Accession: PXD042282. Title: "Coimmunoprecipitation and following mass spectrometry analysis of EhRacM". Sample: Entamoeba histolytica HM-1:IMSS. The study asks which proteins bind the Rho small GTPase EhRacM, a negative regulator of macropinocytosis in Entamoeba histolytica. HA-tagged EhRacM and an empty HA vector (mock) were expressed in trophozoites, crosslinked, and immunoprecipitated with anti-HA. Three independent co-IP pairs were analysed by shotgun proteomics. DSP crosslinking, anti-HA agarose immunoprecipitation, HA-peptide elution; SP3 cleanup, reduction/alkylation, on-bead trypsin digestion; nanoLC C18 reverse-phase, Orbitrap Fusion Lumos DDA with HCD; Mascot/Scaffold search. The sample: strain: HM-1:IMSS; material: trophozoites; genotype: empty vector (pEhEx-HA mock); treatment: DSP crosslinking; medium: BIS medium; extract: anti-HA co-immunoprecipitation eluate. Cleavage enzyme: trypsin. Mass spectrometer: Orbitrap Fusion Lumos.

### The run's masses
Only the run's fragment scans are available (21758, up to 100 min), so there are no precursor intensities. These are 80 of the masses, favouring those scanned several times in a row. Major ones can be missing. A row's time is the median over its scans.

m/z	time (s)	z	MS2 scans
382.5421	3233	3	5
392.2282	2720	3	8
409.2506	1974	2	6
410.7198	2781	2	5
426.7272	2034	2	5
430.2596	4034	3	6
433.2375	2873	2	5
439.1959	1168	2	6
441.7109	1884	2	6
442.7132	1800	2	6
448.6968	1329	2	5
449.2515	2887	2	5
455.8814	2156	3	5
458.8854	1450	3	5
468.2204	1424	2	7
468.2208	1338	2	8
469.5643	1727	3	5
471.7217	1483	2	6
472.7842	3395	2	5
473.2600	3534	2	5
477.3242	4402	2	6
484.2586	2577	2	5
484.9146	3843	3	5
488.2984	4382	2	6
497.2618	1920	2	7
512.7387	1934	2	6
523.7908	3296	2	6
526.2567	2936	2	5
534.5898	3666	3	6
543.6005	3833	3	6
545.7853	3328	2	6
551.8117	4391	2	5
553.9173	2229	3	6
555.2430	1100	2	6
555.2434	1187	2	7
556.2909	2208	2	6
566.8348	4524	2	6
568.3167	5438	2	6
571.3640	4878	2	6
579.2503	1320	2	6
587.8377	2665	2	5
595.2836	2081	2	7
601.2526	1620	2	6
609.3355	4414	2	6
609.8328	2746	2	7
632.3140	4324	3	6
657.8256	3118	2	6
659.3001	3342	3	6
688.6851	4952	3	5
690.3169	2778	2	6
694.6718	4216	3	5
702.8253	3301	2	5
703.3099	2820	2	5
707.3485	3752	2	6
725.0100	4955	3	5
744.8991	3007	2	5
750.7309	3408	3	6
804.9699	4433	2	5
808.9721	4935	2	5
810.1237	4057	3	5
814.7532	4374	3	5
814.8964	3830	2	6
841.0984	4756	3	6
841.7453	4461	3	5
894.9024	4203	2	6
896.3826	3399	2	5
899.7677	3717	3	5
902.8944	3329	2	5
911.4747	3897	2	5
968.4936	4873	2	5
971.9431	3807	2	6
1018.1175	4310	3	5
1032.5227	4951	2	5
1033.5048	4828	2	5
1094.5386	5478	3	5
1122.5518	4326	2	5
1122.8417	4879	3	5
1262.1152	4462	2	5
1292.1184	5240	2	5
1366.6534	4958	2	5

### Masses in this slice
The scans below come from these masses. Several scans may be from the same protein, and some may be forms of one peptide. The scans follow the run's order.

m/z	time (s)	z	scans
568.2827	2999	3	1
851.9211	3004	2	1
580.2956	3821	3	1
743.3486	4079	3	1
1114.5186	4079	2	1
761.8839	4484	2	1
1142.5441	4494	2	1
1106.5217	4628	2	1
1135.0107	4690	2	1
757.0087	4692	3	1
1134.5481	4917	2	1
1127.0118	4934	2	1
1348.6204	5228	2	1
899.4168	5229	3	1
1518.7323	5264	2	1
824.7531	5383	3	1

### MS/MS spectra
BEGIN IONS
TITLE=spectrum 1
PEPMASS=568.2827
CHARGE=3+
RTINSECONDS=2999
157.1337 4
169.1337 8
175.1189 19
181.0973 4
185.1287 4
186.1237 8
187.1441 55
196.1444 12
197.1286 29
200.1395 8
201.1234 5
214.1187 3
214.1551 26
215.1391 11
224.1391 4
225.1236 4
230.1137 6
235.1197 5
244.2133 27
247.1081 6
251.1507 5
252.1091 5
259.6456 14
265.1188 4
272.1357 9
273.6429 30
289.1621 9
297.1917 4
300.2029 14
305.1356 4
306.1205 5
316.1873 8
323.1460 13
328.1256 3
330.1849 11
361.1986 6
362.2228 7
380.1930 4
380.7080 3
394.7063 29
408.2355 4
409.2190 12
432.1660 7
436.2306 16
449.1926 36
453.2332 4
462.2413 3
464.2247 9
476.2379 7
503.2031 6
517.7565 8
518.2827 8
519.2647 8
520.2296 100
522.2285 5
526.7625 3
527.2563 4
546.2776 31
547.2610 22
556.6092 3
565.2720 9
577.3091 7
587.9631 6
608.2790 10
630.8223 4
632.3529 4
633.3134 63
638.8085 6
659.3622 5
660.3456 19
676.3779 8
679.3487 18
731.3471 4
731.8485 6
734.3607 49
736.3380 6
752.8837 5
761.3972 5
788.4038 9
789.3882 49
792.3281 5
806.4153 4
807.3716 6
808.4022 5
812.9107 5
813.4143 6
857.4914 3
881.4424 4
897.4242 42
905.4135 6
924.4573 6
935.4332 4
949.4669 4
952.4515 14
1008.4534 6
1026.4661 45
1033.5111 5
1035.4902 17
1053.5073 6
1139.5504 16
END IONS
First choice: QIANHLEYTLAC[Carbamidomethyl]NR (prob. 99%)
Source protein: Alpha-1,4 glucan phosphorylase (EHI_138380, C4M3I0)
Explained peaks: 175.1189 [y1], 289.1621 [y2], 449.1926 [y3], 520.2296 [y4], 633.3134 [y5], 734.3607 [y6], 897.4242 [y7], 1026.4661 [y8], 1139.5504 [y9], 638.8085 [y10++], 464.2247 [y11+++], 731.3471 [y12++], 806.4153 [b7], 272.1357 [y2-NH3], 432.1660 [y3-NH3], 503.2031 [y4-NH3], 1008.4534 [y8-H2O], 224.1391 [b2-H2O], 225.1236 [b2-NH3], 409.2190 [b4-H2O], 546.2776 [b5-H2O], 547.2610 [b5-NH3], 273.6429 [b5-H2O++], 659.3622 [b6-H2O], 660.3456 [b6-NH3], 330.1849 [b6-H2O++], 788.4038 [b7-H2O], 789.3882 [b7-NH3], 394.7063 [b7-H2O++], 952.4515 [b8-NH3], 476.2379 [b8-H2O++], 1053.5073 [b9-NH3], 526.7625 [b9-H2O++], 527.2563 [b9-NH3++], 214.1551 [a2], 157.1337 [int. IA-CO], 185.1287 [int. IA], 187.1441 [int. TL-CO], 197.1286 [int. TL-H2O], 215.1391 [int. TL], 247.1081 [int. YT-H2O], 251.1507 [int. HL], 252.1091 [int. NH], 265.1188 [int. YT], 323.1460 [int. ANH], 380.1930 [int. HLE], 436.2306 [int. IANH], 731.8485 [y12++ isotope]

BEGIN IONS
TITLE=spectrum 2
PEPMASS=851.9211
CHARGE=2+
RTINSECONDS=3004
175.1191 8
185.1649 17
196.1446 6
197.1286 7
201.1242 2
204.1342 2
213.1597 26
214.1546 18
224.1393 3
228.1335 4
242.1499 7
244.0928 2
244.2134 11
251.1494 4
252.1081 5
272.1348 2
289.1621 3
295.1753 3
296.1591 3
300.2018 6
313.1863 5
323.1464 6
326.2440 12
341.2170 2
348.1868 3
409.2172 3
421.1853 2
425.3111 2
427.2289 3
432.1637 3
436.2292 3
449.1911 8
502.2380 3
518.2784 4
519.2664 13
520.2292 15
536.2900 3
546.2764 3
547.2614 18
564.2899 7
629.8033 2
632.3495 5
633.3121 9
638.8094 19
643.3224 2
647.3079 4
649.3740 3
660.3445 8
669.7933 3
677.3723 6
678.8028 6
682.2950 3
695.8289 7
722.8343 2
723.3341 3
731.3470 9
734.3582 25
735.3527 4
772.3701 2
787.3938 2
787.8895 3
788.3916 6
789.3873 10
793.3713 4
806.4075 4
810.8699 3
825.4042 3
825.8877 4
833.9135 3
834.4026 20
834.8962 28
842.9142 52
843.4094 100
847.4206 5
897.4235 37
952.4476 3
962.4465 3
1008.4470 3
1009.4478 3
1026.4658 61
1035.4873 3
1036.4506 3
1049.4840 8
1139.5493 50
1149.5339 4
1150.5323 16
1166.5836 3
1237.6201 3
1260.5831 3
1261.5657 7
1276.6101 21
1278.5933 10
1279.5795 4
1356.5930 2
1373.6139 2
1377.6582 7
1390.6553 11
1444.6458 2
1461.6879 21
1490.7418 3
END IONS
The same neutral mass as scan 1, in a different charge state and at about the same time. Shared peaks include scan 1's y4, y5, y6, y7, y8, y9, y10++ and y12++.
First choice: QIANHLEYTLAC[Carbamidomethyl]NR (prob. 99%)
Source protein: Alpha-1,4 glucan phosphorylase (EHI_138380, C4M3I0)
Explained peaks: 175.1191 [y1], 289.1621 [y2], 449.1911 [y3], 520.2292 [y4], 633.3121 [y5], 734.3582 [y6], 897.4235 [y7], 1026.4658 [y8], 1139.5493 [y9], 1276.6101 [y10], 638.8094 [y10++], 1390.6553 [y11], 695.8289 [y11++], 1461.6879 [y12], 731.3470 [y12++], 787.8895 [y13++], 242.1499 [b2], 313.1863 [b3], 427.2289 [b4], 564.2899 [b5], 677.3723 [b6], 806.4075 [b7], 272.1348 [y2-NH3], 432.1637 [y3-NH3], 1008.4470 [y8-H2O], 1009.4478 [y8-NH3], 629.8033 [y10-H2O++], 1373.6139 [y11-NH3], 722.8343 [y12-NH3++], 224.1393 [b2-H2O], 295.1753 [b3-H2O], 296.1591 [b3-NH3], 409.2172 [b4-H2O], 546.2764 [b5-H2O], 547.2614 [b5-NH3], 660.3445 [b6-NH3], 789.3873 [b7-NH3], 952.4476 [b8-NH3], 1166.5836 [b10-NH3], 1237.6201 [b11-NH3], 214.1546 [a2], 536.2900 [a5], 649.3740 [a6], 842.9142 [prec-H2O++], 843.4094 [prec-NH3++], 251.1494 [int. HL], 252.1081 [int. NH], 323.1464 [int. ANH], 436.2292 [int. IANH], 723.3341 [y12-NH3++ isotope], 788.3916 [y13++ isotope]
Likely also present: VIIVQTSDLSNNANSK, 2+, precursor 851.95. Ions: 213.1597 [b2], 326.2440 [b3], 348.1868 [y3], 425.3111 [b4], 647.3079 [y6], 847.4206 [y8], 962.4465 [y9], 1049.4840 [y10], 1150.5323 [y11], 1278.5933 [y12], 1377.6582 [y13], 1490.7418 [y14]

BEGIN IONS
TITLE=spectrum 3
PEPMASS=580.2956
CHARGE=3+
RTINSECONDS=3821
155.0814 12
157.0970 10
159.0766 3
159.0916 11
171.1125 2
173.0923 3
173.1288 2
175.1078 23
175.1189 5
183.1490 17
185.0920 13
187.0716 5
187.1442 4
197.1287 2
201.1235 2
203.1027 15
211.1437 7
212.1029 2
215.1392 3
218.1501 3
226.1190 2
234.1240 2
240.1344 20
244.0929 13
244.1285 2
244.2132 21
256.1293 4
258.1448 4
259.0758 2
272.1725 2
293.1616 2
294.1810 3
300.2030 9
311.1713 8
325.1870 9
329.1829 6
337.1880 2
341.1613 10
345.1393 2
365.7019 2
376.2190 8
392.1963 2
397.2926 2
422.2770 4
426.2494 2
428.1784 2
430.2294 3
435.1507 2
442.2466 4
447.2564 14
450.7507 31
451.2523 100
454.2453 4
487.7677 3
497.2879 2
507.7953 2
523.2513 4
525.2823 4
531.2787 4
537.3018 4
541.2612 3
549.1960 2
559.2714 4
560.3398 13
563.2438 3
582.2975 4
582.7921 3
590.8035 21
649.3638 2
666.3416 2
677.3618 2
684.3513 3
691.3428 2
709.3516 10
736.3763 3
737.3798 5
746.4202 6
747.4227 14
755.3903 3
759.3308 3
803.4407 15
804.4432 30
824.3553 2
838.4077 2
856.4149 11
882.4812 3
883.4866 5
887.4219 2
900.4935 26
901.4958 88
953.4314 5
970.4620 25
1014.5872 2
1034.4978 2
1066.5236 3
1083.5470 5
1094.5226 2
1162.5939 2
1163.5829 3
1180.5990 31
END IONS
First choice: TTADGIPINFGDDKFK (prob. 99%)
Source protein: Alpha-1,4 glucan phosphorylase (EHI_138380, C4M3I0)
Explained peaks: 294.1810 [y2], 422.2770 [y3], 537.3018 [y4], 709.3516 [y6], 856.4149 [y7], 970.4620 [y8], 1083.5470 [y9], 1180.5990 [y10], 590.8035 [y10++], 203.1027 [b2], 559.2714 [b6], 691.3428 [y6-H2O], 838.4077 [y7-H2O], 953.4314 [y8-NH3], 1066.5236 [y9-NH3], 1162.5939 [y10-H2O], 1163.5829 [y10-NH3], 185.0920 [b2-H2O], 256.1293 [b3-H2O], 428.1784 [b5-H2O], 541.2612 [b6-H2O], 175.1078 [a2], 531.2787 [a6], 244.0929 [int. ADG], 325.1870 [int. PIN], 345.1393 [int. TADG], 435.1507 [int. FGDD]
Likely also present: GSIPGWLAGTAK, 2+, precursor 579.32. Ions: 218.1501 [y2], 258.1448 [b3], 376.2190 [y4], 447.2564 [y5], 560.3398 [y6], 746.4202 [y7], 803.4407 [y8], 900.4935 [y9]

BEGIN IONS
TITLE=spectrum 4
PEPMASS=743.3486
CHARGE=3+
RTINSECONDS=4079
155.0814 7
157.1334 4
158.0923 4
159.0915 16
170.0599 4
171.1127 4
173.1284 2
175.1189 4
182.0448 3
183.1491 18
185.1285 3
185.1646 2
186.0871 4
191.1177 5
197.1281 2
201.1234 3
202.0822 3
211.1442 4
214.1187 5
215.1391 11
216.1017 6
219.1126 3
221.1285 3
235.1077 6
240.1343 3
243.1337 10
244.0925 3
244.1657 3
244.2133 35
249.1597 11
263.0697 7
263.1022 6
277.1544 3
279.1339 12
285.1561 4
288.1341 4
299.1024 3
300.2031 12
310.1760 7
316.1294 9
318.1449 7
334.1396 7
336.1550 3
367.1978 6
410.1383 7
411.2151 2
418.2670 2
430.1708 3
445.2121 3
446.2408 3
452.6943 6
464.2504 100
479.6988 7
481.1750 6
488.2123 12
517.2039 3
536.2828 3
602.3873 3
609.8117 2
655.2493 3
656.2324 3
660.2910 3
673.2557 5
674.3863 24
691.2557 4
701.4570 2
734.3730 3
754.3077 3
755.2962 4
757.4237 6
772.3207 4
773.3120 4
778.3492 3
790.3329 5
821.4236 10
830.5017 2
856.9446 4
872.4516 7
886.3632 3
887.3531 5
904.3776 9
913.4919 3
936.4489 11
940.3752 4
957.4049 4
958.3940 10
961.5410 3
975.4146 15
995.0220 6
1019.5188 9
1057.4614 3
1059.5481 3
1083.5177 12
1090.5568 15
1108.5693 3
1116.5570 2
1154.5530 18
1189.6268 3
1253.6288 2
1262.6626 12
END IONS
First choice: WENSSSVNAVAFDM[Oxidation]PIPGYK (prob. 99%)
Source protein: Alpha-1,4 glucan phosphorylase (EHI_138380, C4M3I0)
Explained peaks: 310.1760 [y2], 367.1978 [y3], 464.2504 [y4], 674.3863 [y6], 821.4236 [y7], 411.2151 [y7++], 936.4489 [y8], 1083.5177 [y9], 1154.5530 [y10], 1253.6288 [y11], 316.1294 [b2], 430.1708 [b3], 517.2039 [b4], 790.3329 [b7], 904.3776 [b8], 975.4146 [b9], 446.2408 [y4-H2O], 757.4237 [y7-CH4SO], 872.4516 [y8-CH4SO], 1019.5188 [y9-CH4SO], 1090.5568 [y10-CH4SO], 1189.6268 [y11-CH4SO], 673.2557 [b6-H2O], 772.3207 [b7-H2O], 773.3120 [b7-NH3], 886.3632 [b8-H2O], 887.3531 [b8-NH3], 957.4049 [b9-H2O], 958.3940 [b9-NH3], 1057.4614 [b10-NH3], 288.1341 [a2], 155.0814 [int. PG], 158.0923 [int. NA-CO], 171.1127 [int. AV], 183.1491 [int. PI-CO], 186.0871 [int. NA], 191.1177 [int. AF-CO], 202.0822 [int. NS], 211.1442 [int. PI], 214.1187 [int. VN], 219.1126 [int. AF], 235.1077 [int. FD-CO], 244.0925 [int. EN], 263.0697 [int. DM[Oxidation]], 263.1022 [int. FD], 285.1561 [int. VNA], 318.1449 [int. PGY], 334.1396 [int. AFD], 410.1383 [int. FDM[Oxidation]], 481.1750 [int. AFDM[Oxidation]], 159.0915 [imm. W]

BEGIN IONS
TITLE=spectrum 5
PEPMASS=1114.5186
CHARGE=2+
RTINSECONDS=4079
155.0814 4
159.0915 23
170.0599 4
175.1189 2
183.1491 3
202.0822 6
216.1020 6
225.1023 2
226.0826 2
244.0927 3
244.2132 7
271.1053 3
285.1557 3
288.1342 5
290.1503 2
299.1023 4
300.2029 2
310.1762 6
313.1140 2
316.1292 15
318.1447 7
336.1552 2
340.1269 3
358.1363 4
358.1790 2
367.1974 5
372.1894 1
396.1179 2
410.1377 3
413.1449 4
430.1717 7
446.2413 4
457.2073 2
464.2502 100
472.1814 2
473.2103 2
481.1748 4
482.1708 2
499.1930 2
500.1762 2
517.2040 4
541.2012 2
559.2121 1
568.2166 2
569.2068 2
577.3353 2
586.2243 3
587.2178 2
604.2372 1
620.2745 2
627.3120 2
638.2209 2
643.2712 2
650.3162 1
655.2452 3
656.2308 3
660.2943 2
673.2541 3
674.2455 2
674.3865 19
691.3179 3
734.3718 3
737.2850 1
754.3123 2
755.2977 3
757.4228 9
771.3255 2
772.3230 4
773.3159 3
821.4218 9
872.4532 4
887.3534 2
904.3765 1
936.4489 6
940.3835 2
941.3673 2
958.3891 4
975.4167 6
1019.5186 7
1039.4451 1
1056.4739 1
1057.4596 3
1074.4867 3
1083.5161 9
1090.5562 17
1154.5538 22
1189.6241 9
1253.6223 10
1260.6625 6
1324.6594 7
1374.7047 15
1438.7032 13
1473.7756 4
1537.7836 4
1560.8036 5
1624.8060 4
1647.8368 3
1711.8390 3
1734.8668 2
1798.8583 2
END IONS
Same neutral mass as scan 4, in a different charge state and at about the same time. Recurring here: that scan's y3, y4, y6, y7, y8, y9, y10 and y11.
First choice: WENSSSVNAVAFDM[Oxidation]PIPGYK (prob. 99%)
Source protein: Alpha-1,4 glucan phosphorylase (EHI_138380, C4M3I0)
Explained peaks: 310.1762 [y2], 367.1974 [y3], 464.2502 [y4], 577.3353 [y5], 674.3865 [y6], 821.4218 [y7], 936.4489 [y8], 1083.5161 [y9], 1154.5538 [y10], 1253.6223 [y11], 627.3120 [y11++], 1324.6594 [y12], 1438.7032 [y13], 1537.7836 [y14], 1624.8060 [y15], 1711.8390 [y16], 1798.8583 [y17], 316.1292 [b2], 430.1717 [b3], 517.2040 [b4], 604.2372 [b5], 904.3765 [b8], 975.4167 [b9], 1074.4867 [b10], 446.2413 [y4-H2O], 757.4228 [y7-CH4SO], 872.4532 [y8-CH4SO], 1019.5186 [y9-CH4SO], 1090.5562 [y10-CH4SO], 1189.6241 [y11-CH4SO], 1260.6625 [y12-CH4SO], 1374.7047 [y13-CH4SO], 1473.7756 [y14-CH4SO], 1560.8036 [y15-CH4SO], 1647.8368 [y16-CH4SO], 1734.8668 [y17-CH4SO], 413.1449 [b3-NH3], 499.1930 [b4-H2O], 500.1762 [b4-NH3], 586.2243 [b5-H2O], 673.2541 [b6-H2O], 674.2455 [b6-NH3], 772.3230 [b7-H2O], 773.3159 [b7-NH3], 887.3534 [b8-NH3], 958.3891 [b9-NH3], 1056.4739 [b10-H2O], 1057.4596 [b10-NH3], 288.1342 [a2], 155.0814 [int. PG], 202.0822 [int. NS], 226.0826 [int. EN-H2O], 244.0927 [int. EN], 285.1557 [int. VNA], 318.1447 [int. PGY], 358.1790 [int. M[Oxidation]PI], 372.1894 [int. SVNA], 410.1377 [int. FDM[Oxidation]], 481.1748 [int. AFDM[Oxidation]], 159.0915 [imm. W]

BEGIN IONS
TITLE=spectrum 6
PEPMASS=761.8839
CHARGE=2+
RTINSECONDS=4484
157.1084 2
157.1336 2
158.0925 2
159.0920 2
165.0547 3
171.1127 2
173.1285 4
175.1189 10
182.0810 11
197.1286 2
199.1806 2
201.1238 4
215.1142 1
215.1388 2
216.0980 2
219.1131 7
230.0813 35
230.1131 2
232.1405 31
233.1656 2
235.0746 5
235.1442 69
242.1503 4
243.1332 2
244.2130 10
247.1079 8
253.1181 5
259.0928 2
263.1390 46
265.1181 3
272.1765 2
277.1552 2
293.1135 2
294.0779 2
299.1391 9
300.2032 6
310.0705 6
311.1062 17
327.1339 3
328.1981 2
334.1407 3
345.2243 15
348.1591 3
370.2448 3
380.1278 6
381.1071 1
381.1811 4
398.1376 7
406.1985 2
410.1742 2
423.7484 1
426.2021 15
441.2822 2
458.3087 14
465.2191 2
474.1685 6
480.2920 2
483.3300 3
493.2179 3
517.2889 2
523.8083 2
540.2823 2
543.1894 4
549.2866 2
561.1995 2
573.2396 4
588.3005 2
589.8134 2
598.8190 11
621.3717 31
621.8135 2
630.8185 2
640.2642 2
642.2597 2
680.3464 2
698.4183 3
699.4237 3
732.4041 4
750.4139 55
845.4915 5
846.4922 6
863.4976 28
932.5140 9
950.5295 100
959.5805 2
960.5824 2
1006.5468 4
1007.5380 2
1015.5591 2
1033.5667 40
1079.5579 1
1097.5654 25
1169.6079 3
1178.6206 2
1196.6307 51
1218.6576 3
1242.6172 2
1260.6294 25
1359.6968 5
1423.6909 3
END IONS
First choice: VYYM[Oxidation]SIEYLIGR (prob. 99%)
Source protein: Alpha-1,4 glucan phosphorylase (EHI_138380, C4M3I0)
Explained peaks: 175.1189 [y1], 232.1405 [y2], 345.2243 [y3], 458.3087 [y4], 621.3717 [y5], 750.4139 [y6], 863.4976 [y7], 950.5295 [y8], 1097.5654 [y9], 549.2866 [y9++], 1260.6294 [y10], 630.8185 [y10++], 1423.6909 [y11], 263.1390 [b2], 426.2021 [b3], 573.2396 [b4], 157.1084 [y1-H2O], 158.0925 [y1-NH3], 215.1142 [y2-NH3], 328.1981 [y3-NH3], 441.2822 [y4-NH3], 732.4041 [y6-H2O], 845.4915 [y7-H2O], 932.5140 [y8-H2O], 1033.5667 [y9-CH4SO], 1079.5579 [y9-H2O], 517.2889 [y9-CH4SO++], 540.2823 [y9-H2O++], 1196.6307 [y10-CH4SO], 1242.6172 [y10-H2O], 598.8190 [y10-CH4SO++], 621.8135 [y10-H2O++], 1359.6968 [y11-CH4SO], 642.2597 [b5-H2O], 235.1442 [a2], 171.1127 [int. IG], 173.1285 [int. SI-CO], 201.1238 [int. SI], 215.1388 [int. IE-CO], 235.0746 [int. M[Oxidation]S], 243.1332 [int. IE], 265.1181 [int. EY-CO], 277.1552 [int. YL], 293.1135 [int. EY], 299.1391 [int. YY-CO], 311.1062 [int. YM[Oxidation]], 327.1339 [int. YY], 348.1591 [int. M[Oxidation]SI], 380.1278 [int. YM[Oxidation]S-H2O], 398.1376 [int. YM[Oxidation]S], 406.1985 [int. IEY], 474.1685 [int. YYM[Oxidation]], 561.1995 [int. YYM[Oxidation]S]

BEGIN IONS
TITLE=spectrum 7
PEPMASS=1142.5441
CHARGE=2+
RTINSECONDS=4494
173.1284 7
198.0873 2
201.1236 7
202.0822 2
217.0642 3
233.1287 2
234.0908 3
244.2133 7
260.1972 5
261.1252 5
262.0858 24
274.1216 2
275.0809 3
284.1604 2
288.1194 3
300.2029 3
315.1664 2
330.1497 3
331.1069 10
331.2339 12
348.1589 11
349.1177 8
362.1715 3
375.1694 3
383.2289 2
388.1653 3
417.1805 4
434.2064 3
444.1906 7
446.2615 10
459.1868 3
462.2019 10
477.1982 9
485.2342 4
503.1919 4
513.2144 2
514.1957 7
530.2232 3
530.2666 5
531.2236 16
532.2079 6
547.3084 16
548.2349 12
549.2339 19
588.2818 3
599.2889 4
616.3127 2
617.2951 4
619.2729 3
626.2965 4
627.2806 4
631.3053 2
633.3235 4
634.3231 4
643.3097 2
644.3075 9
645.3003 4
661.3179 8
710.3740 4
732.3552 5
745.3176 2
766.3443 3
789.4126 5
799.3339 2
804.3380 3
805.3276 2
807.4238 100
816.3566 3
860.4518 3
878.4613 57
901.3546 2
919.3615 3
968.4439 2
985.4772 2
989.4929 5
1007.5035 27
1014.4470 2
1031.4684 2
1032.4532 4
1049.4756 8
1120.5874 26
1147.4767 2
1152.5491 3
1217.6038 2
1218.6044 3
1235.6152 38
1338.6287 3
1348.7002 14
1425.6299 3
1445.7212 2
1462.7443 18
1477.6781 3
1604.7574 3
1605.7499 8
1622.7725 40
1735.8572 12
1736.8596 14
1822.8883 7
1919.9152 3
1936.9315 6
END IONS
First choice: SLM[Oxidation]NSIC[Carbamidomethyl]NLDLEAPYTDALK (prob. 99%)
Source protein: Alpha-1,4 glucan phosphorylase (EHI_138380, C4M3I0)
Explained peaks: 260.1972 [y2], 331.2339 [y3], 446.2615 [y4], 547.3084 [y5], 710.3740 [y6], 807.4238 [y7], 878.4613 [y8], 1007.5035 [y9], 1120.5874 [y10], 1235.6152 [y11], 1348.7002 [y12], 1462.7443 [y13], 1622.7725 [y14], 1735.8572 [y15], 1822.8883 [y16], 1936.9315 [y17], 201.1236 [b2], 348.1589 [b3], 462.2019 [b4], 549.2339 [b5], 1049.4756 [b9], 1477.6781 [b13], 789.4126 [y7-H2O], 860.4518 [y8-H2O], 989.4929 [y9-H2O], 1217.6038 [y11-H2O], 1445.7212 [y13-NH3], 1604.7574 [y14-H2O], 1605.7499 [y14-NH3], 1919.9152 [y17-NH3], 284.1604 [b3-CH4SO], 330.1497 [b3-H2O], 444.1906 [b4-H2O], 485.2342 [b5-CH4SO], 531.2236 [b5-H2O], 532.2079 [b5-NH3], 644.3075 [b6-H2O], 804.3380 [b7-H2O], 805.3276 [b7-NH3], 919.3615 [b8-NH3], 985.4772 [b9-CH4SO], 1031.4684 [b9-H2O], 1032.4532 [b9-NH3], 1147.4767 [b10-NH3], 173.1284 [a2], 434.2064 [a4], 202.0822 [int. NS], 234.0908 [int. M[Oxidation]N-CO], 261.1252 [int. LM[Oxidation]], 262.0858 [int. M[Oxidation]N], 274.1216 [int. IC[Carbamidomethyl]], 275.0809 [int. C[Carbamidomethyl]N], 288.1194 [int. TDA], 315.1664 [int. NSI], 331.1069 [int. M[Oxidation]NS-H2O], 349.1177 [int. M[Oxidation]NS], 362.1715 [int. PYT], 375.1694 [int. LM[Oxidation]N], 388.1653 [int. IC[Carbamidomethyl]N], 477.1982 [int. PYTD], 503.1919 [int. C[Carbamidomethyl]NLD], 548.2349 [int. PYTDA], 661.3179 [int. PYTDAL], 1218.6044 [y11-H2O isotope], 1736.8596 [y15 isotope]

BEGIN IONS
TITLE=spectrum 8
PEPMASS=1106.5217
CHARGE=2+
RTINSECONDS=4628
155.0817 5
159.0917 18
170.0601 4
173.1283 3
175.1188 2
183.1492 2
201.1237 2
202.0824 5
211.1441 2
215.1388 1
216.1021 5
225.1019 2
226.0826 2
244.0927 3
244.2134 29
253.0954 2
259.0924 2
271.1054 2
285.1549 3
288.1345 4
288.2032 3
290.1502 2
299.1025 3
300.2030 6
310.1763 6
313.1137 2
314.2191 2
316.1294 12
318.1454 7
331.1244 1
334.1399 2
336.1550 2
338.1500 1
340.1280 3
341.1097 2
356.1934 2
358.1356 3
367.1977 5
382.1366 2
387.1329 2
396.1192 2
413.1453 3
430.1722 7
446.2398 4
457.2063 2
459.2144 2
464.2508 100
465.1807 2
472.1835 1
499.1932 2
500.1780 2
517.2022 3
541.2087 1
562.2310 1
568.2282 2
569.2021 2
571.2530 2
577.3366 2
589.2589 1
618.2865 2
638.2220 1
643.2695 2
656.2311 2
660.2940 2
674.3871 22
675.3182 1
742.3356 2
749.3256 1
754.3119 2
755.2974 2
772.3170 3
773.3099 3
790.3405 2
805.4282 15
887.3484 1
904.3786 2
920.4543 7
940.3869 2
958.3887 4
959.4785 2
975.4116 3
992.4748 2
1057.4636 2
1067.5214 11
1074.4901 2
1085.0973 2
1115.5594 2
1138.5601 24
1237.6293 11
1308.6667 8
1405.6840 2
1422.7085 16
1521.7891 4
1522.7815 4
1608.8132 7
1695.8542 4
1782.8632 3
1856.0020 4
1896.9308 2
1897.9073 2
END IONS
Against scan 5, the neutral mass is about 15.99 Da lighter. The peaks in common include scan 5's b8, b9, b10, y2, y3, y4, y5 and y6. Shifted by that mass: that scan's y7 to 805.4282, y8 to 920.4543, y9 to 1067.5214, y10 to 1138.5601, y11 to 1237.6293.
First choice: WENSSSVNAVAFDMPIPGYK (prob. 99%)
Source protein: Alpha-1,4 glucan phosphorylase (EHI_138380, C4M3I0)
Explained peaks: 310.1763 [y2], 367.1977 [y3], 464.2508 [y4], 577.3366 [y5], 674.3871 [y6], 805.4282 [y7], 920.4543 [y8], 1067.5214 [y9], 1138.5601 [y10], 1237.6293 [y11], 1308.6667 [y12], 1422.7085 [y13], 1521.7891 [y14], 1608.8132 [y15], 1695.8542 [y16], 1782.8632 [y17], 1896.9308 [y18], 316.1294 [b2], 430.1722 [b3], 517.2022 [b4], 790.3405 [b7], 904.3786 [b8], 975.4116 [b9], 1074.4901 [b10], 446.2398 [y4-H2O], 1405.6840 [y13-NH3], 413.1453 [b3-NH3], 499.1932 [b4-H2O], 500.1780 [b4-NH3], 773.3099 [b7-NH3], 887.3484 [b8-NH3], 958.3887 [b9-NH3], 1057.4636 [b10-NH3], 288.1345 [a2], 155.0817 [int. PG], 183.1492 [int. PI-CO], 202.0824 [int. NS], 211.1441 [int. PI], 226.0826 [int. EN-H2O], 244.0927 [int. EN], 285.1549 [int. VNA], 313.1137 [int. ENS-H2O], 318.1454 [int. PGY], 331.1244 [int. ENS], 334.1399 [int. AFD], 356.1934 [int. NAVA], 465.1807 [int. AFDM], 159.0917 [imm. W], 1522.7815 [y14 isotope]

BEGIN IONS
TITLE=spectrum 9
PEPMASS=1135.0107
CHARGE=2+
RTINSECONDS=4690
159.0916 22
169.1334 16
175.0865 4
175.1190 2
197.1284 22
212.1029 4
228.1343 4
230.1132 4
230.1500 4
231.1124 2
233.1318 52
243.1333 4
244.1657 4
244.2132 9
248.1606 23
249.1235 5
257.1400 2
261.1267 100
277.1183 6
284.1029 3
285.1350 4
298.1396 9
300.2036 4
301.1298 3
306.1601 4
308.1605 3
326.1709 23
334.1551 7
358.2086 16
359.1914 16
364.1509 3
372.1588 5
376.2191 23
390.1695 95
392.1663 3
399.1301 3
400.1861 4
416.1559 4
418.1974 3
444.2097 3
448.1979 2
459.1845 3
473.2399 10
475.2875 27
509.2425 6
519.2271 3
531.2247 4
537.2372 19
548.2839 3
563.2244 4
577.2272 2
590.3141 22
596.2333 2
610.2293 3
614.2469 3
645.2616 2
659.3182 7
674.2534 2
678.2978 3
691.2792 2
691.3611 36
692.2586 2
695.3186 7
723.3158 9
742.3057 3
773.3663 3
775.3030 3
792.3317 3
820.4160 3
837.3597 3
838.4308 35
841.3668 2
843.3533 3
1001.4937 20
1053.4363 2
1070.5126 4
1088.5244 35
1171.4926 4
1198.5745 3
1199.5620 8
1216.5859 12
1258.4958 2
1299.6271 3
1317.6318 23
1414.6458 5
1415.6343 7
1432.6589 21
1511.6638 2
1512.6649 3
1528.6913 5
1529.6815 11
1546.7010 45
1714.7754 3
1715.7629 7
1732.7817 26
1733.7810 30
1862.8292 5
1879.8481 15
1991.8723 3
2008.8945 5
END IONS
First choice: M[Oxidation]LEFWNDTQSYFTDVQTK (prob. 99%)
Source protein: Alpha-1,4 glucan phosphorylase (EHI_138380, C4M3I0)
Explained peaks: 248.1606 [y2], 376.2191 [y3], 475.2875 [y4], 590.3141 [y5], 691.3611 [y6], 838.4308 [y7], 1001.4937 [y8], 1088.5244 [y9], 1216.5859 [y10], 1317.6318 [y11], 659.3182 [y11++], 1432.6589 [y12], 1546.7010 [y13], 1732.7817 [y14], 1879.8481 [y15], 2008.8945 [y16], 261.1267 [b2], 390.1695 [b3], 537.2372 [b4], 723.3158 [b5], 837.3597 [b6], 1053.4363 [b8], 230.1500 [y2-H2O], 358.2086 [y3-H2O], 359.1914 [y3-NH3], 820.4160 [y7-H2O], 1070.5126 [y9-H2O], 1198.5745 [y10-H2O], 1199.5620 [y10-NH3], 1299.6271 [y11-H2O], 1414.6458 [y12-H2O], 1415.6343 [y12-NH3], 1528.6913 [y13-H2O], 1529.6815 [y13-NH3], 1714.7754 [y14-H2O], 1715.7629 [y14-NH3], 1862.8292 [y15-NH3], 1991.8723 [y16-NH3], 197.1284 [b2-CH4SO], 326.1709 [b3-CH4SO], 372.1588 [b3-H2O], 473.2399 [b4-CH4SO], 519.2271 [b4-H2O], 773.3663 [b6-CH4SO], 233.1318 [a2], 509.2425 [a4], 695.3186 [a5], 212.1029 [int. TQ-H2O], 228.1343 [int. VQ], 230.1132 [int. TQ], 231.1124 [int. FT-H2O], 243.1333 [int. LE], 249.1235 [int. FT], 277.1183 [int. EF], 301.1298 [int. WN], 306.1601 [int. FW-CO], 334.1551 [int. FW], 364.1509 [int. FTD], 416.1559 [int. WND], 444.2097 [int. TDVQ], 448.1979 [int. FWN], 459.1845 [int. NDTQ], 563.2244 [int. FWND], 159.0916 [imm. W], 1733.7810 [y14 isotope]

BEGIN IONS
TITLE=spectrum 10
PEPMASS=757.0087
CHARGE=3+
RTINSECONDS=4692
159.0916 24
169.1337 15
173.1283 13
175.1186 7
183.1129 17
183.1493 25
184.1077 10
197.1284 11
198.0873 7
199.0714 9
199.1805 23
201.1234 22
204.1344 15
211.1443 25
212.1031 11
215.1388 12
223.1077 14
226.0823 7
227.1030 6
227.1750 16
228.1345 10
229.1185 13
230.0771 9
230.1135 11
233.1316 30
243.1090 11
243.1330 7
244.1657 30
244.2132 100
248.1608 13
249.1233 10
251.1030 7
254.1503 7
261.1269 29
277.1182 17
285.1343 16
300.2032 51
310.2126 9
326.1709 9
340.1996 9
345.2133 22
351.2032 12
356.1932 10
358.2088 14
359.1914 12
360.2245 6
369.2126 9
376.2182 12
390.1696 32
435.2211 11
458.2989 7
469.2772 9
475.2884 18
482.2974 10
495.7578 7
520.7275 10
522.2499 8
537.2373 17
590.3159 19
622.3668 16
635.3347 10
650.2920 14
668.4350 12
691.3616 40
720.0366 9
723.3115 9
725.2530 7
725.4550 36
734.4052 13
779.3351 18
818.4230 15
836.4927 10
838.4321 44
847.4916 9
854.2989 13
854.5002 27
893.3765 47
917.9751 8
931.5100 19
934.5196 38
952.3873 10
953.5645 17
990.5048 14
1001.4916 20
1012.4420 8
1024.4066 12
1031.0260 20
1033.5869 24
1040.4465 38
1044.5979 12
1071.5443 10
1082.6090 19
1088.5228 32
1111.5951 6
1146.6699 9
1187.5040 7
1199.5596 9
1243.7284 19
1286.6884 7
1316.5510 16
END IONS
Same neutral mass as scan 9, at another charge and at about the same time. Shared peaks include that scan's y2, y3, y4, y5, y6, y7, y8 and y9.
First choice: M[Oxidation]LEFWNDTQSYFTDVQTK (prob. 99%)
Source protein: Alpha-1,4 glucan phosphorylase (EHI_138380, C4M3I0)
Explained peaks: 248.1608 [y2], 376.2182 [y3], 475.2884 [y4], 590.3159 [y5], 691.3616 [y6], 838.4321 [y7], 1001.4916 [y8], 1088.5228 [y9], 261.1269 [b2], 390.1696 [b3], 537.2373 [b4], 723.3115 [b5], 952.3873 [b7], 358.2088 [y3-H2O], 359.1914 [y3-NH3], 1199.5596 [y10-NH3], 197.1284 [b2-CH4SO], 326.1709 [b3-CH4SO], 233.1316 [a2], 159.0916 [imm. W]

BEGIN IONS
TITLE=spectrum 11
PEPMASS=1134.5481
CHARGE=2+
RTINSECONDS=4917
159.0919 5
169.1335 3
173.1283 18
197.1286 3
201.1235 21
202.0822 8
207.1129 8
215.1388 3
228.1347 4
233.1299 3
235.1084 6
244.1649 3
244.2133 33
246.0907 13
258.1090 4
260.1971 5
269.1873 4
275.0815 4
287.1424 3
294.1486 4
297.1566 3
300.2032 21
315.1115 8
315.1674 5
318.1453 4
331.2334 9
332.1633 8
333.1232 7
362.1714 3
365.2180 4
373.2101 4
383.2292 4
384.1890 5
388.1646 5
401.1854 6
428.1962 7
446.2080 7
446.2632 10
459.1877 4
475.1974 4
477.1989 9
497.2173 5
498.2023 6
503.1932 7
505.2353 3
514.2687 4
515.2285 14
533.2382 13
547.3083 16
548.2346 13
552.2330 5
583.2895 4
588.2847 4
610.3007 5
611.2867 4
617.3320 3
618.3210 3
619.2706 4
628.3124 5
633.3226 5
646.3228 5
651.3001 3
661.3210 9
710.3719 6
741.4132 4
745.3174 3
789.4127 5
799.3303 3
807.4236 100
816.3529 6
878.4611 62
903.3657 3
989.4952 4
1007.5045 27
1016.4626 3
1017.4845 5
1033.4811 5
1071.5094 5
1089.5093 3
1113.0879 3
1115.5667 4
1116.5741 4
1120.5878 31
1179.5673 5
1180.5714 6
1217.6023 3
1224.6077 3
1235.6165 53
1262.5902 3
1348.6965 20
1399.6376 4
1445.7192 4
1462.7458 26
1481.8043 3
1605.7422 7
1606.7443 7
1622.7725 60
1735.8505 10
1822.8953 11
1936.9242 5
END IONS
Against scan 7, this peptide measures about 15.99 Da lighter. Recurring here: that scan's y10, y11, y12, y13, y14, y15, y16 and y17. Shifted by that mass: scan 7's b3 to 332.1633, b4 to 446.2080, b5 to 533.2382, b9 to 1033.4811.
First choice: SLMNSIC[Carbamidomethyl]NLDLEAPYTDALK (prob. 99%)
Source protein: Alpha-1,4 glucan phosphorylase (EHI_138380, C4M3I0)
Explained peaks: 260.1971 [y2], 331.2334 [y3], 446.2632 [y4], 547.3083 [y5], 710.3719 [y6], 807.4236 [y7], 878.4611 [y8], 1007.5045 [y9], 1120.5878 [y10], 1235.6165 [y11], 1348.6965 [y12], 1462.7458 [y13], 1622.7725 [y14], 1735.8505 [y15], 1822.8953 [y16], 1936.9242 [y17], 201.1235 [b2], 332.1633 [b3], 446.2080 [b4], 533.2382 [b5], 646.3228 [b6], 1033.4811 [b9], 789.4127 [y7-H2O], 989.4952 [y9-H2O], 1217.6023 [y11-H2O], 1445.7192 [y13-NH3], 1605.7422 [y14-NH3], 428.1962 [b4-H2O], 515.2285 [b5-H2O], 628.3124 [b6-H2O], 903.3657 [b8-NH3], 1016.4626 [b9-NH3], 173.1283 [a2], 202.0822 [int. NS], 228.1347 [int. NL], 246.0907 [int. MN], 275.0815 [int. C[Carbamidomethyl]N], 297.1566 [int. NSI-H2O], 315.1115 [int. MNS-H2O], 315.1674 [int. NSI], 333.1232 [int. MNS], 362.1714 [int. PYT], 388.1646 [int. IC[Carbamidomethyl]N], 475.1974 [int. NSIC[Carbamidomethyl]], 477.1989 [int. PYTD], 503.1932 [int. C[Carbamidomethyl]NLD], 548.2346 [int. PYTDA], 661.3210 [int. PYTDAL], 1606.7443 [y14-NH3 isotope]

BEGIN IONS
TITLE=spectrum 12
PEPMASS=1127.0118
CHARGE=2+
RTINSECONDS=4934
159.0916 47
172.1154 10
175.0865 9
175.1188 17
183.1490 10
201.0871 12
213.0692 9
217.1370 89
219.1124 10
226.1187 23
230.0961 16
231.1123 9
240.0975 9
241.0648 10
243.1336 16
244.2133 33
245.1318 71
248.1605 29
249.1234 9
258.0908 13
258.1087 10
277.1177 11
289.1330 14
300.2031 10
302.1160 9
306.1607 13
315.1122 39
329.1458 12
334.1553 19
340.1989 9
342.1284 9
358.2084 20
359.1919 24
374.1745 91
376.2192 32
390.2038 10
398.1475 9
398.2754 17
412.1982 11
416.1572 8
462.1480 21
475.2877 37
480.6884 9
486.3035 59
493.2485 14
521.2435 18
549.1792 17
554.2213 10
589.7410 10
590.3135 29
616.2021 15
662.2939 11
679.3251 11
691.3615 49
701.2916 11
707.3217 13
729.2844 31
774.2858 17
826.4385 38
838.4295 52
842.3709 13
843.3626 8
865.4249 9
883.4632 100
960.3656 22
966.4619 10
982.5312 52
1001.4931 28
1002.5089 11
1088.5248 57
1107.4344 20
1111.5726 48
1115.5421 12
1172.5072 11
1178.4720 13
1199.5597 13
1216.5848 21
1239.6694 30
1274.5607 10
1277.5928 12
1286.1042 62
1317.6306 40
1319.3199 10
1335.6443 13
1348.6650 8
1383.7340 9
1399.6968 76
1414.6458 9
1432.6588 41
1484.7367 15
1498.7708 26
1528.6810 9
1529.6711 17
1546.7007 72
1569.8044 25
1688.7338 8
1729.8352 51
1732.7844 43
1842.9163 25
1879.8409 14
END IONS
Compared with scan 10, this peptide measures about 16.00 Da lighter. Shared peaks include scan 10's y2, y3, y4, y5, y6, y7, y8 and y9. Moved by the same mass: that scan's b2 to 245.1318, b3 to 374.1745, b4 to 521.2435, b5 to 707.3217.
First choice: MLEFWNDTQSYFTDVQTK (prob. 99%)
Source protein: Alpha-1,4 glucan phosphorylase (EHI_138380, C4M3I0)
Explained peaks: 248.1605 [y2], 376.2192 [y3], 475.2877 [y4], 590.3135 [y5], 691.3615 [y6], 838.4295 [y7], 1001.4931 [y8], 1088.5248 [y9], 1216.5848 [y10], 1317.6306 [y11], 1432.6588 [y12], 1546.7007 [y13], 1732.7844 [y14], 1879.8409 [y15], 245.1318 [b2], 374.1745 [b3], 521.2435 [b4], 707.3217 [b5], 358.2084 [y3-H2O], 359.1919 [y3-NH3], 1199.5597 [y10-NH3], 1414.6458 [y12-H2O], 1528.6810 [y13-H2O], 1529.6711 [y13-NH3], 217.1370 [a2], 493.2485 [a4], 679.3251 [a5], 231.1123 [int. FT-H2O], 243.1336 [int. LE], 249.1234 [int. FT], 277.1177 [int. EF], 306.1607 [int. FW-CO], 334.1553 [int. FW], 390.2038 [int. LEF], 416.1572 [int. WND], 159.0916 [imm. W]

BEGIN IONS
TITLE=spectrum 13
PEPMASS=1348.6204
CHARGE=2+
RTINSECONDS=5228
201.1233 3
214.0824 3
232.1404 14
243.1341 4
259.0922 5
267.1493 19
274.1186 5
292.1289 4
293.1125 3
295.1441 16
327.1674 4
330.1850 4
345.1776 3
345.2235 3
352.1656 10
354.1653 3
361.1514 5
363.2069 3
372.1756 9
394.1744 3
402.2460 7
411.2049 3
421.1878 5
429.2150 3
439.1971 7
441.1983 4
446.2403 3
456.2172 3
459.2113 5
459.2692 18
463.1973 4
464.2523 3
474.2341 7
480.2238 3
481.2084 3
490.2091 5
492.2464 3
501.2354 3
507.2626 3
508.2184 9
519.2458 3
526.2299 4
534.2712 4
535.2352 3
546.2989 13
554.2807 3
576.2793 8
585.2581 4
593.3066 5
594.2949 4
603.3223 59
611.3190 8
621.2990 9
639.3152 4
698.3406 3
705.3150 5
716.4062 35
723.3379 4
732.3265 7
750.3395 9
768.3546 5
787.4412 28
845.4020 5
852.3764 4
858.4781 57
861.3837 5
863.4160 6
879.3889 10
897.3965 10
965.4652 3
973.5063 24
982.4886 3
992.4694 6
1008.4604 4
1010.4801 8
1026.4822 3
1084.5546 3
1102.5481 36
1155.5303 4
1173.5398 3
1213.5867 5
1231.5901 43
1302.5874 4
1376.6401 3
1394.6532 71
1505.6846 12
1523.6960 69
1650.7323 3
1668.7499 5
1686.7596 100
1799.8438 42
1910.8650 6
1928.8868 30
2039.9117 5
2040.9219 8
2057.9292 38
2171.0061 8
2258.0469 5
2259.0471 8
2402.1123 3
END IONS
First choice: FFGSSIEELYEYEEDAALGSGGLGR (prob. 99%)
Source protein: Alpha-1,4 glucan phosphorylase (EHI_138380, C4M3I0)
Explained peaks: 232.1404 [y2], 345.2235 [y3], 402.2460 [y4], 459.2692 [y5], 546.2989 [y6], 603.3223 [y7], 716.4062 [y8], 787.4412 [y9], 858.4781 [y10], 973.5063 [y11], 1102.5481 [y12], 1231.5901 [y13], 1394.6532 [y14], 1523.6960 [y15], 1686.7596 [y16], 1799.8438 [y17], 1928.8868 [y18], 2057.9292 [y19], 2171.0061 [y20], 2258.0469 [y21], 2402.1123 [y23], 295.1441 [b2], 352.1656 [b3], 439.1971 [b4], 526.2299 [b5], 639.3152 [b6], 768.3546 [b7], 897.3965 [b8], 1010.4801 [b9], 1173.5398 [b10], 1302.5874 [b11], 1213.5867 [y13-H2O], 1376.6401 [y14-H2O], 1505.6846 [y15-H2O], 1668.7499 [y16-H2O], 1910.8650 [y18-H2O], 2039.9117 [y19-H2O], 421.1878 [b4-H2O], 508.2184 [b5-H2O], 621.2990 [b6-H2O], 750.3395 [b7-H2O], 879.3889 [b8-H2O], 992.4694 [b9-H2O], 1155.5303 [b10-H2O], 267.1493 [a2], 411.2049 [a4], 611.3190 [a6], 982.4886 [a9], 201.1233 [int. SI], 243.1341 [int. IE], 259.0922 [int. EE], 274.1186 [int. FGS-H2O], 292.1289 [int. FGS], 293.1125 [int. YE], 345.1776 [int. GSSI], 354.1653 [int. IEE-H2O], 372.1756 [int. IEE], 459.2113 [int. SIEE], 2040.9219 [y19-H2O isotope], 2259.0471 [y21 isotope]

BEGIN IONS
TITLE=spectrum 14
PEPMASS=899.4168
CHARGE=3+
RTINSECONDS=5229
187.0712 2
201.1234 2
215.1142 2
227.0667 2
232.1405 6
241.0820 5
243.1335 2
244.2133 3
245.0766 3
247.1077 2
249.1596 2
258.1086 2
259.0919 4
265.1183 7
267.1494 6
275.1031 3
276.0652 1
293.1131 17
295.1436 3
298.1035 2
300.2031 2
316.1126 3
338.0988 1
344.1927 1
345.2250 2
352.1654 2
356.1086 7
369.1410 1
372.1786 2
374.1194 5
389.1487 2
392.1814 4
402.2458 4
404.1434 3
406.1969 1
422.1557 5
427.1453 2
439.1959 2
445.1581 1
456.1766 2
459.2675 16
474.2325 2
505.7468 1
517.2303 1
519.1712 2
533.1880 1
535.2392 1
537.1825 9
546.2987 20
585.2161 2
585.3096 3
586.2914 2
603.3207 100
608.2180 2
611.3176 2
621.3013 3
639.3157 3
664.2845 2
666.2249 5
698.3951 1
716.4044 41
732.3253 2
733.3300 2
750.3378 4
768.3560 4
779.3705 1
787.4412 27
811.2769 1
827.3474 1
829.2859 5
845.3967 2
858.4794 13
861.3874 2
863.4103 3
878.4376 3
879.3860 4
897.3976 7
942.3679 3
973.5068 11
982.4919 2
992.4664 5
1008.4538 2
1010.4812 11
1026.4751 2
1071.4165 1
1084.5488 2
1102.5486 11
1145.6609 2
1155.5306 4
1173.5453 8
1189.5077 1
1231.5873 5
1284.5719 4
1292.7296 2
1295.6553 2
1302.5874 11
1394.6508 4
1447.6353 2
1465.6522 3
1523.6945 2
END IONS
The same neutral mass as scan 13, at another charge and at about the same time. The peaks in common include that scan's y8, y9, y10, y11, y12, y13, y14 and y15.
First choice: FFGSSIEELYEYEEDAALGSGGLGR (prob. 99%)
Source protein: Alpha-1,4 glucan phosphorylase (EHI_138380, C4M3I0)
Explained peaks: 232.1405 [y2], 345.2250 [y3], 402.2458 [y4], 459.2675 [y5], 546.2987 [y6], 603.3207 [y7], 716.4044 [y8], 787.4412 [y9], 858.4794 [y10], 973.5068 [y11], 1102.5486 [y12], 1231.5873 [y13], 1394.6508 [y14], 1523.6945 [y15], 295.1436 [b2], 352.1654 [b3], 439.1959 [b4], 639.3157 [b6], 768.3560 [b7], 897.3976 [b8], 1010.4812 [b9], 1173.5453 [b10], 1302.5874 [b11], 1465.6522 [b12], 215.1142 [y2-NH3], 585.3096 [y7-H2O], 586.2914 [y7-NH3], 698.3951 [y8-H2O], 621.3013 [b6-H2O], 750.3378 [b7-H2O], 879.3860 [b8-H2O], 992.4664 [b9-H2O], 1155.5306 [b10-H2O], 1284.5719 [b11-H2O], 1447.6353 [b12-H2O], 267.1494 [a2], 611.3176 [a6], 982.4919 [a9], 187.0712 [int. DA], 201.1234 [int. SI], 227.0667 [int. ED-H2O], 241.0820 [int. EE-H2O], 243.1335 [int. IE], 245.0766 [int. ED], 258.1086 [int. DAA], 259.0919 [int. EE], 265.1183 [int. YE-CO], 275.1031 [int. YE-H2O], 293.1131 [int. YE], 298.1035 [int. EDA-H2O], 316.1126 [int. EDA], 356.1086 [int. EED-H2O], 372.1786 [int. IEE], 374.1194 [int. EED], 404.1434 [int. EYE-H2O], 406.1969 [int. ELY], 422.1557 [int. EYE], 445.1581 [int. EEDA], 456.1766 [int. YEY], 535.2392 [int. EELY], 537.1825 [int. YEED], 585.2161 [int. YEYE]

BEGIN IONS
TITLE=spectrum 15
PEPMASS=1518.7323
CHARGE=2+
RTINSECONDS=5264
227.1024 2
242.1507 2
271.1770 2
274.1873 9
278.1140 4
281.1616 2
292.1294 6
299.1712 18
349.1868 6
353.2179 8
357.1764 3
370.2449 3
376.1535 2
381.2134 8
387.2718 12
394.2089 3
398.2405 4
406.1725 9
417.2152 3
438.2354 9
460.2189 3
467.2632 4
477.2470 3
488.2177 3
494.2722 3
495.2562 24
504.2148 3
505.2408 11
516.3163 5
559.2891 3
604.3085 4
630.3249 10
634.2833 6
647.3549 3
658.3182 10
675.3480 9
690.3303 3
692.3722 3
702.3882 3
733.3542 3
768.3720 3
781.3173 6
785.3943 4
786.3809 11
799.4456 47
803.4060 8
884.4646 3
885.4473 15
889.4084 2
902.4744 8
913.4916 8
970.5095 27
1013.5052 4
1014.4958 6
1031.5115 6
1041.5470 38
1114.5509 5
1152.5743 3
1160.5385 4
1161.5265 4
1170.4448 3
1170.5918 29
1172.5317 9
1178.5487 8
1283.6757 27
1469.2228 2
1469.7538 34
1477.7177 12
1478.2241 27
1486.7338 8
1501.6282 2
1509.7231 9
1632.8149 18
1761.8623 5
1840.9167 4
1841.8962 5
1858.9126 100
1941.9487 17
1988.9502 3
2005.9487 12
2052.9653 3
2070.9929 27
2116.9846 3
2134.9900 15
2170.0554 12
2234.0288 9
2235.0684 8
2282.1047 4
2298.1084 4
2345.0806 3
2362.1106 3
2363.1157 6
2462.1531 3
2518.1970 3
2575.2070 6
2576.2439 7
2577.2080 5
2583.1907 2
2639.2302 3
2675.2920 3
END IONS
First choice: QGIVGGYQVEM[Oxidation]PEYWLEAGNPWEIVR (prob. 99%)
Source protein: Alpha-1,4 glucan phosphorylase (EHI_138380, C4M3I0)
Explained peaks: 274.1873 [y2], 387.2718 [y3], 516.3163 [y4], 702.3882 [y5], 799.4456 [y6], 913.4916 [y7], 970.5095 [y8], 1041.5470 [y9], 1170.5918 [y10], 1283.6757 [y11], 1469.7538 [y12], 1632.8149 [y13], 1761.8623 [y14], 1858.9126 [y15], 2005.9487 [y16], 2134.9900 [y17], 2362.1106 [y19], 2639.2302 [y22], 299.1712 [b3], 398.2405 [b4], 675.3480 [b7], 803.4060 [b8], 902.4744 [b9], 1031.5115 [b10], 1178.5487 [b11], 370.2449 [y3-NH3], 1152.5743 [y10-H2O], 1840.9167 [y15-H2O], 1841.8962 [y15-NH3], 1941.9487 [y16-CH4SO], 2070.9929 [y17-CH4SO], 2116.9846 [y17-H2O], 2170.0554 [y18-CH4SO], 2298.1084 [y19-CH4SO], 2345.0806 [y19-NH3], 2518.1970 [y21-CH4SO], 281.1616 [b3-H2O], 381.2134 [b4-NH3], 438.2354 [b5-NH3], 494.2722 [b6-H2O], 495.2562 [b6-NH3], 658.3182 [b7-NH3], 785.3943 [b8-H2O], 786.3809 [b8-NH3], 884.4646 [b9-H2O], 885.4473 [b9-NH3], 1013.5052 [b10-H2O], 1014.4958 [b10-NH3], 1114.5509 [b11-CH4SO], 1160.5385 [b11-H2O], 1161.5265 [b11-NH3], 271.1770 [a3], 647.3549 [a7], 1486.7338 [prec-CH4SO++], 1509.7231 [prec-H2O++], 227.1024 [int. PE], 278.1140 [int. GGY], 292.1294 [int. YQ], 357.1764 [int. QVE], 376.1535 [int. VEM[Oxidation]], 406.1725 [int. GGYQ], 504.2148 [int. QVEM[Oxidation]], 2363.1157 [y19 isotope]

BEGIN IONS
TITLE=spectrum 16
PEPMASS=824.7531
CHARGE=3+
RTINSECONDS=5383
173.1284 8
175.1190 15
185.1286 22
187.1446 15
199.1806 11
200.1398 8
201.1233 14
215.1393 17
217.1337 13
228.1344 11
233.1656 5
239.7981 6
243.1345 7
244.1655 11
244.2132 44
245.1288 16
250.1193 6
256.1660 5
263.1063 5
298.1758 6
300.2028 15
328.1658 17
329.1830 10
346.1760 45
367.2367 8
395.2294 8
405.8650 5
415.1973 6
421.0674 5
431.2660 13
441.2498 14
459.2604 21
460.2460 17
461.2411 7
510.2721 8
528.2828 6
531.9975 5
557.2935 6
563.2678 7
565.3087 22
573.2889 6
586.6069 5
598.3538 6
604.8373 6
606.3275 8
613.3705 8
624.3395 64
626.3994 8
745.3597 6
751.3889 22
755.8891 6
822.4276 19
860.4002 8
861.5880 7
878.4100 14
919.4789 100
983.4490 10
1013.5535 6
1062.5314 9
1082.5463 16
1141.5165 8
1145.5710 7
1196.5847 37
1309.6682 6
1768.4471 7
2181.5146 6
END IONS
First choice: LAAC[Carbamidomethyl]FLDSLATLNYPAWGYGIR (prob. 99%)
Source protein: Alpha-1,4 glucan phosphorylase (EHI_138380, C4M3I0)
Explained peaks: 175.1190 [y1], 565.3087 [y5], 751.3889 [y6], 822.4276 [y7], 919.4789 [y8], 460.2460 [y8++], 1082.5463 [y9], 1196.5847 [y10], 1309.6682 [y11], 185.1286 [b2], 256.1660 [b3], 563.2678 [b5], 878.4100 [b8], 1062.5314 [b10], 860.4002 [b8-H2O], 1145.5710 [b11-H2O], 329.1830 [int. TLN]

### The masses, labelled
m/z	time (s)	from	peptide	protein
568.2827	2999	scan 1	QIANHLEYTLAC[Carbamidomethyl]NR	Alpha-1,4 glucan phosphorylase (C4M3I0)
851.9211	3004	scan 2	QIANHLEYTLAC[Carbamidomethyl]NR	Alpha-1,4 glucan phosphorylase (C4M3I0)
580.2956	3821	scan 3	TTADGIPINFGDDKFK	Alpha-1,4 glucan phosphorylase (C4M3I0)
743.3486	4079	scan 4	WENSSSVNAVAFDM[Oxidation]PIPGYK	Alpha-1,4 glucan phosphorylase (C4M3I0)
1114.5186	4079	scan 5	WENSSSVNAVAFDM[Oxidation]PIPGYK	Alpha-1,4 glucan phosphorylase (C4M3I0)
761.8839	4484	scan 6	VYYM[Oxidation]SIEYLIGR	Alpha-1,4 glucan phosphorylase (C4M3I0)
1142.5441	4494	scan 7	SLM[Oxidation]NSIC[Carbamidomethyl]NLDLEAPYTDALK	Alpha-1,4 glucan phosphorylase (C4M3I0)
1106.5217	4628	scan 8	WENSSSVNAVAFDMPIPGYK	Alpha-1,4 glucan phosphorylase (C4M3I0)
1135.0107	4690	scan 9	M[Oxidation]LEFWNDTQSYFTDVQTK	Alpha-1,4 glucan phosphorylase (C4M3I0)
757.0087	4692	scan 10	M[Oxidation]LEFWNDTQSYFTDVQTK	Alpha-1,4 glucan phosphorylase (C4M3I0)
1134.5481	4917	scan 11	SLMNSIC[Carbamidomethyl]NLDLEAPYTDALK	Alpha-1,4 glucan phosphorylase (C4M3I0)
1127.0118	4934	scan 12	MLEFWNDTQSYFTDVQTK	Alpha-1,4 glucan phosphorylase (C4M3I0)
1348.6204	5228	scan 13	FFGSSIEELYEYEEDAALGSGGLGR	Alpha-1,4 glucan phosphorylase (C4M3I0)
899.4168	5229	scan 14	FFGSSIEELYEYEEDAALGSGGLGR	Alpha-1,4 glucan phosphorylase (C4M3I0)
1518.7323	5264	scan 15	QGIVGGYQVEM[Oxidation]PEYWLEAGNPWEIVR	Alpha-1,4 glucan phosphorylase (C4M3I0)
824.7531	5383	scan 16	LAAC[Carbamidomethyl]FLDSLATLNYPAWGYGIR	Alpha-1,4 glucan phosphorylase (C4M3I0)

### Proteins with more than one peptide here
- Scans 1, 2, 3, 4, 5, 6, 7, 8, 9, 10, 11, 12, 13, 14, 15 and 16: 9 peptides of Alpha-1,4 glucan phosphorylase (EHI_138380, C4M3I0). These scans cover residues 19-34, 54-67, 87-104, 106-184, 192-217 and 244-263 of its 867 residues.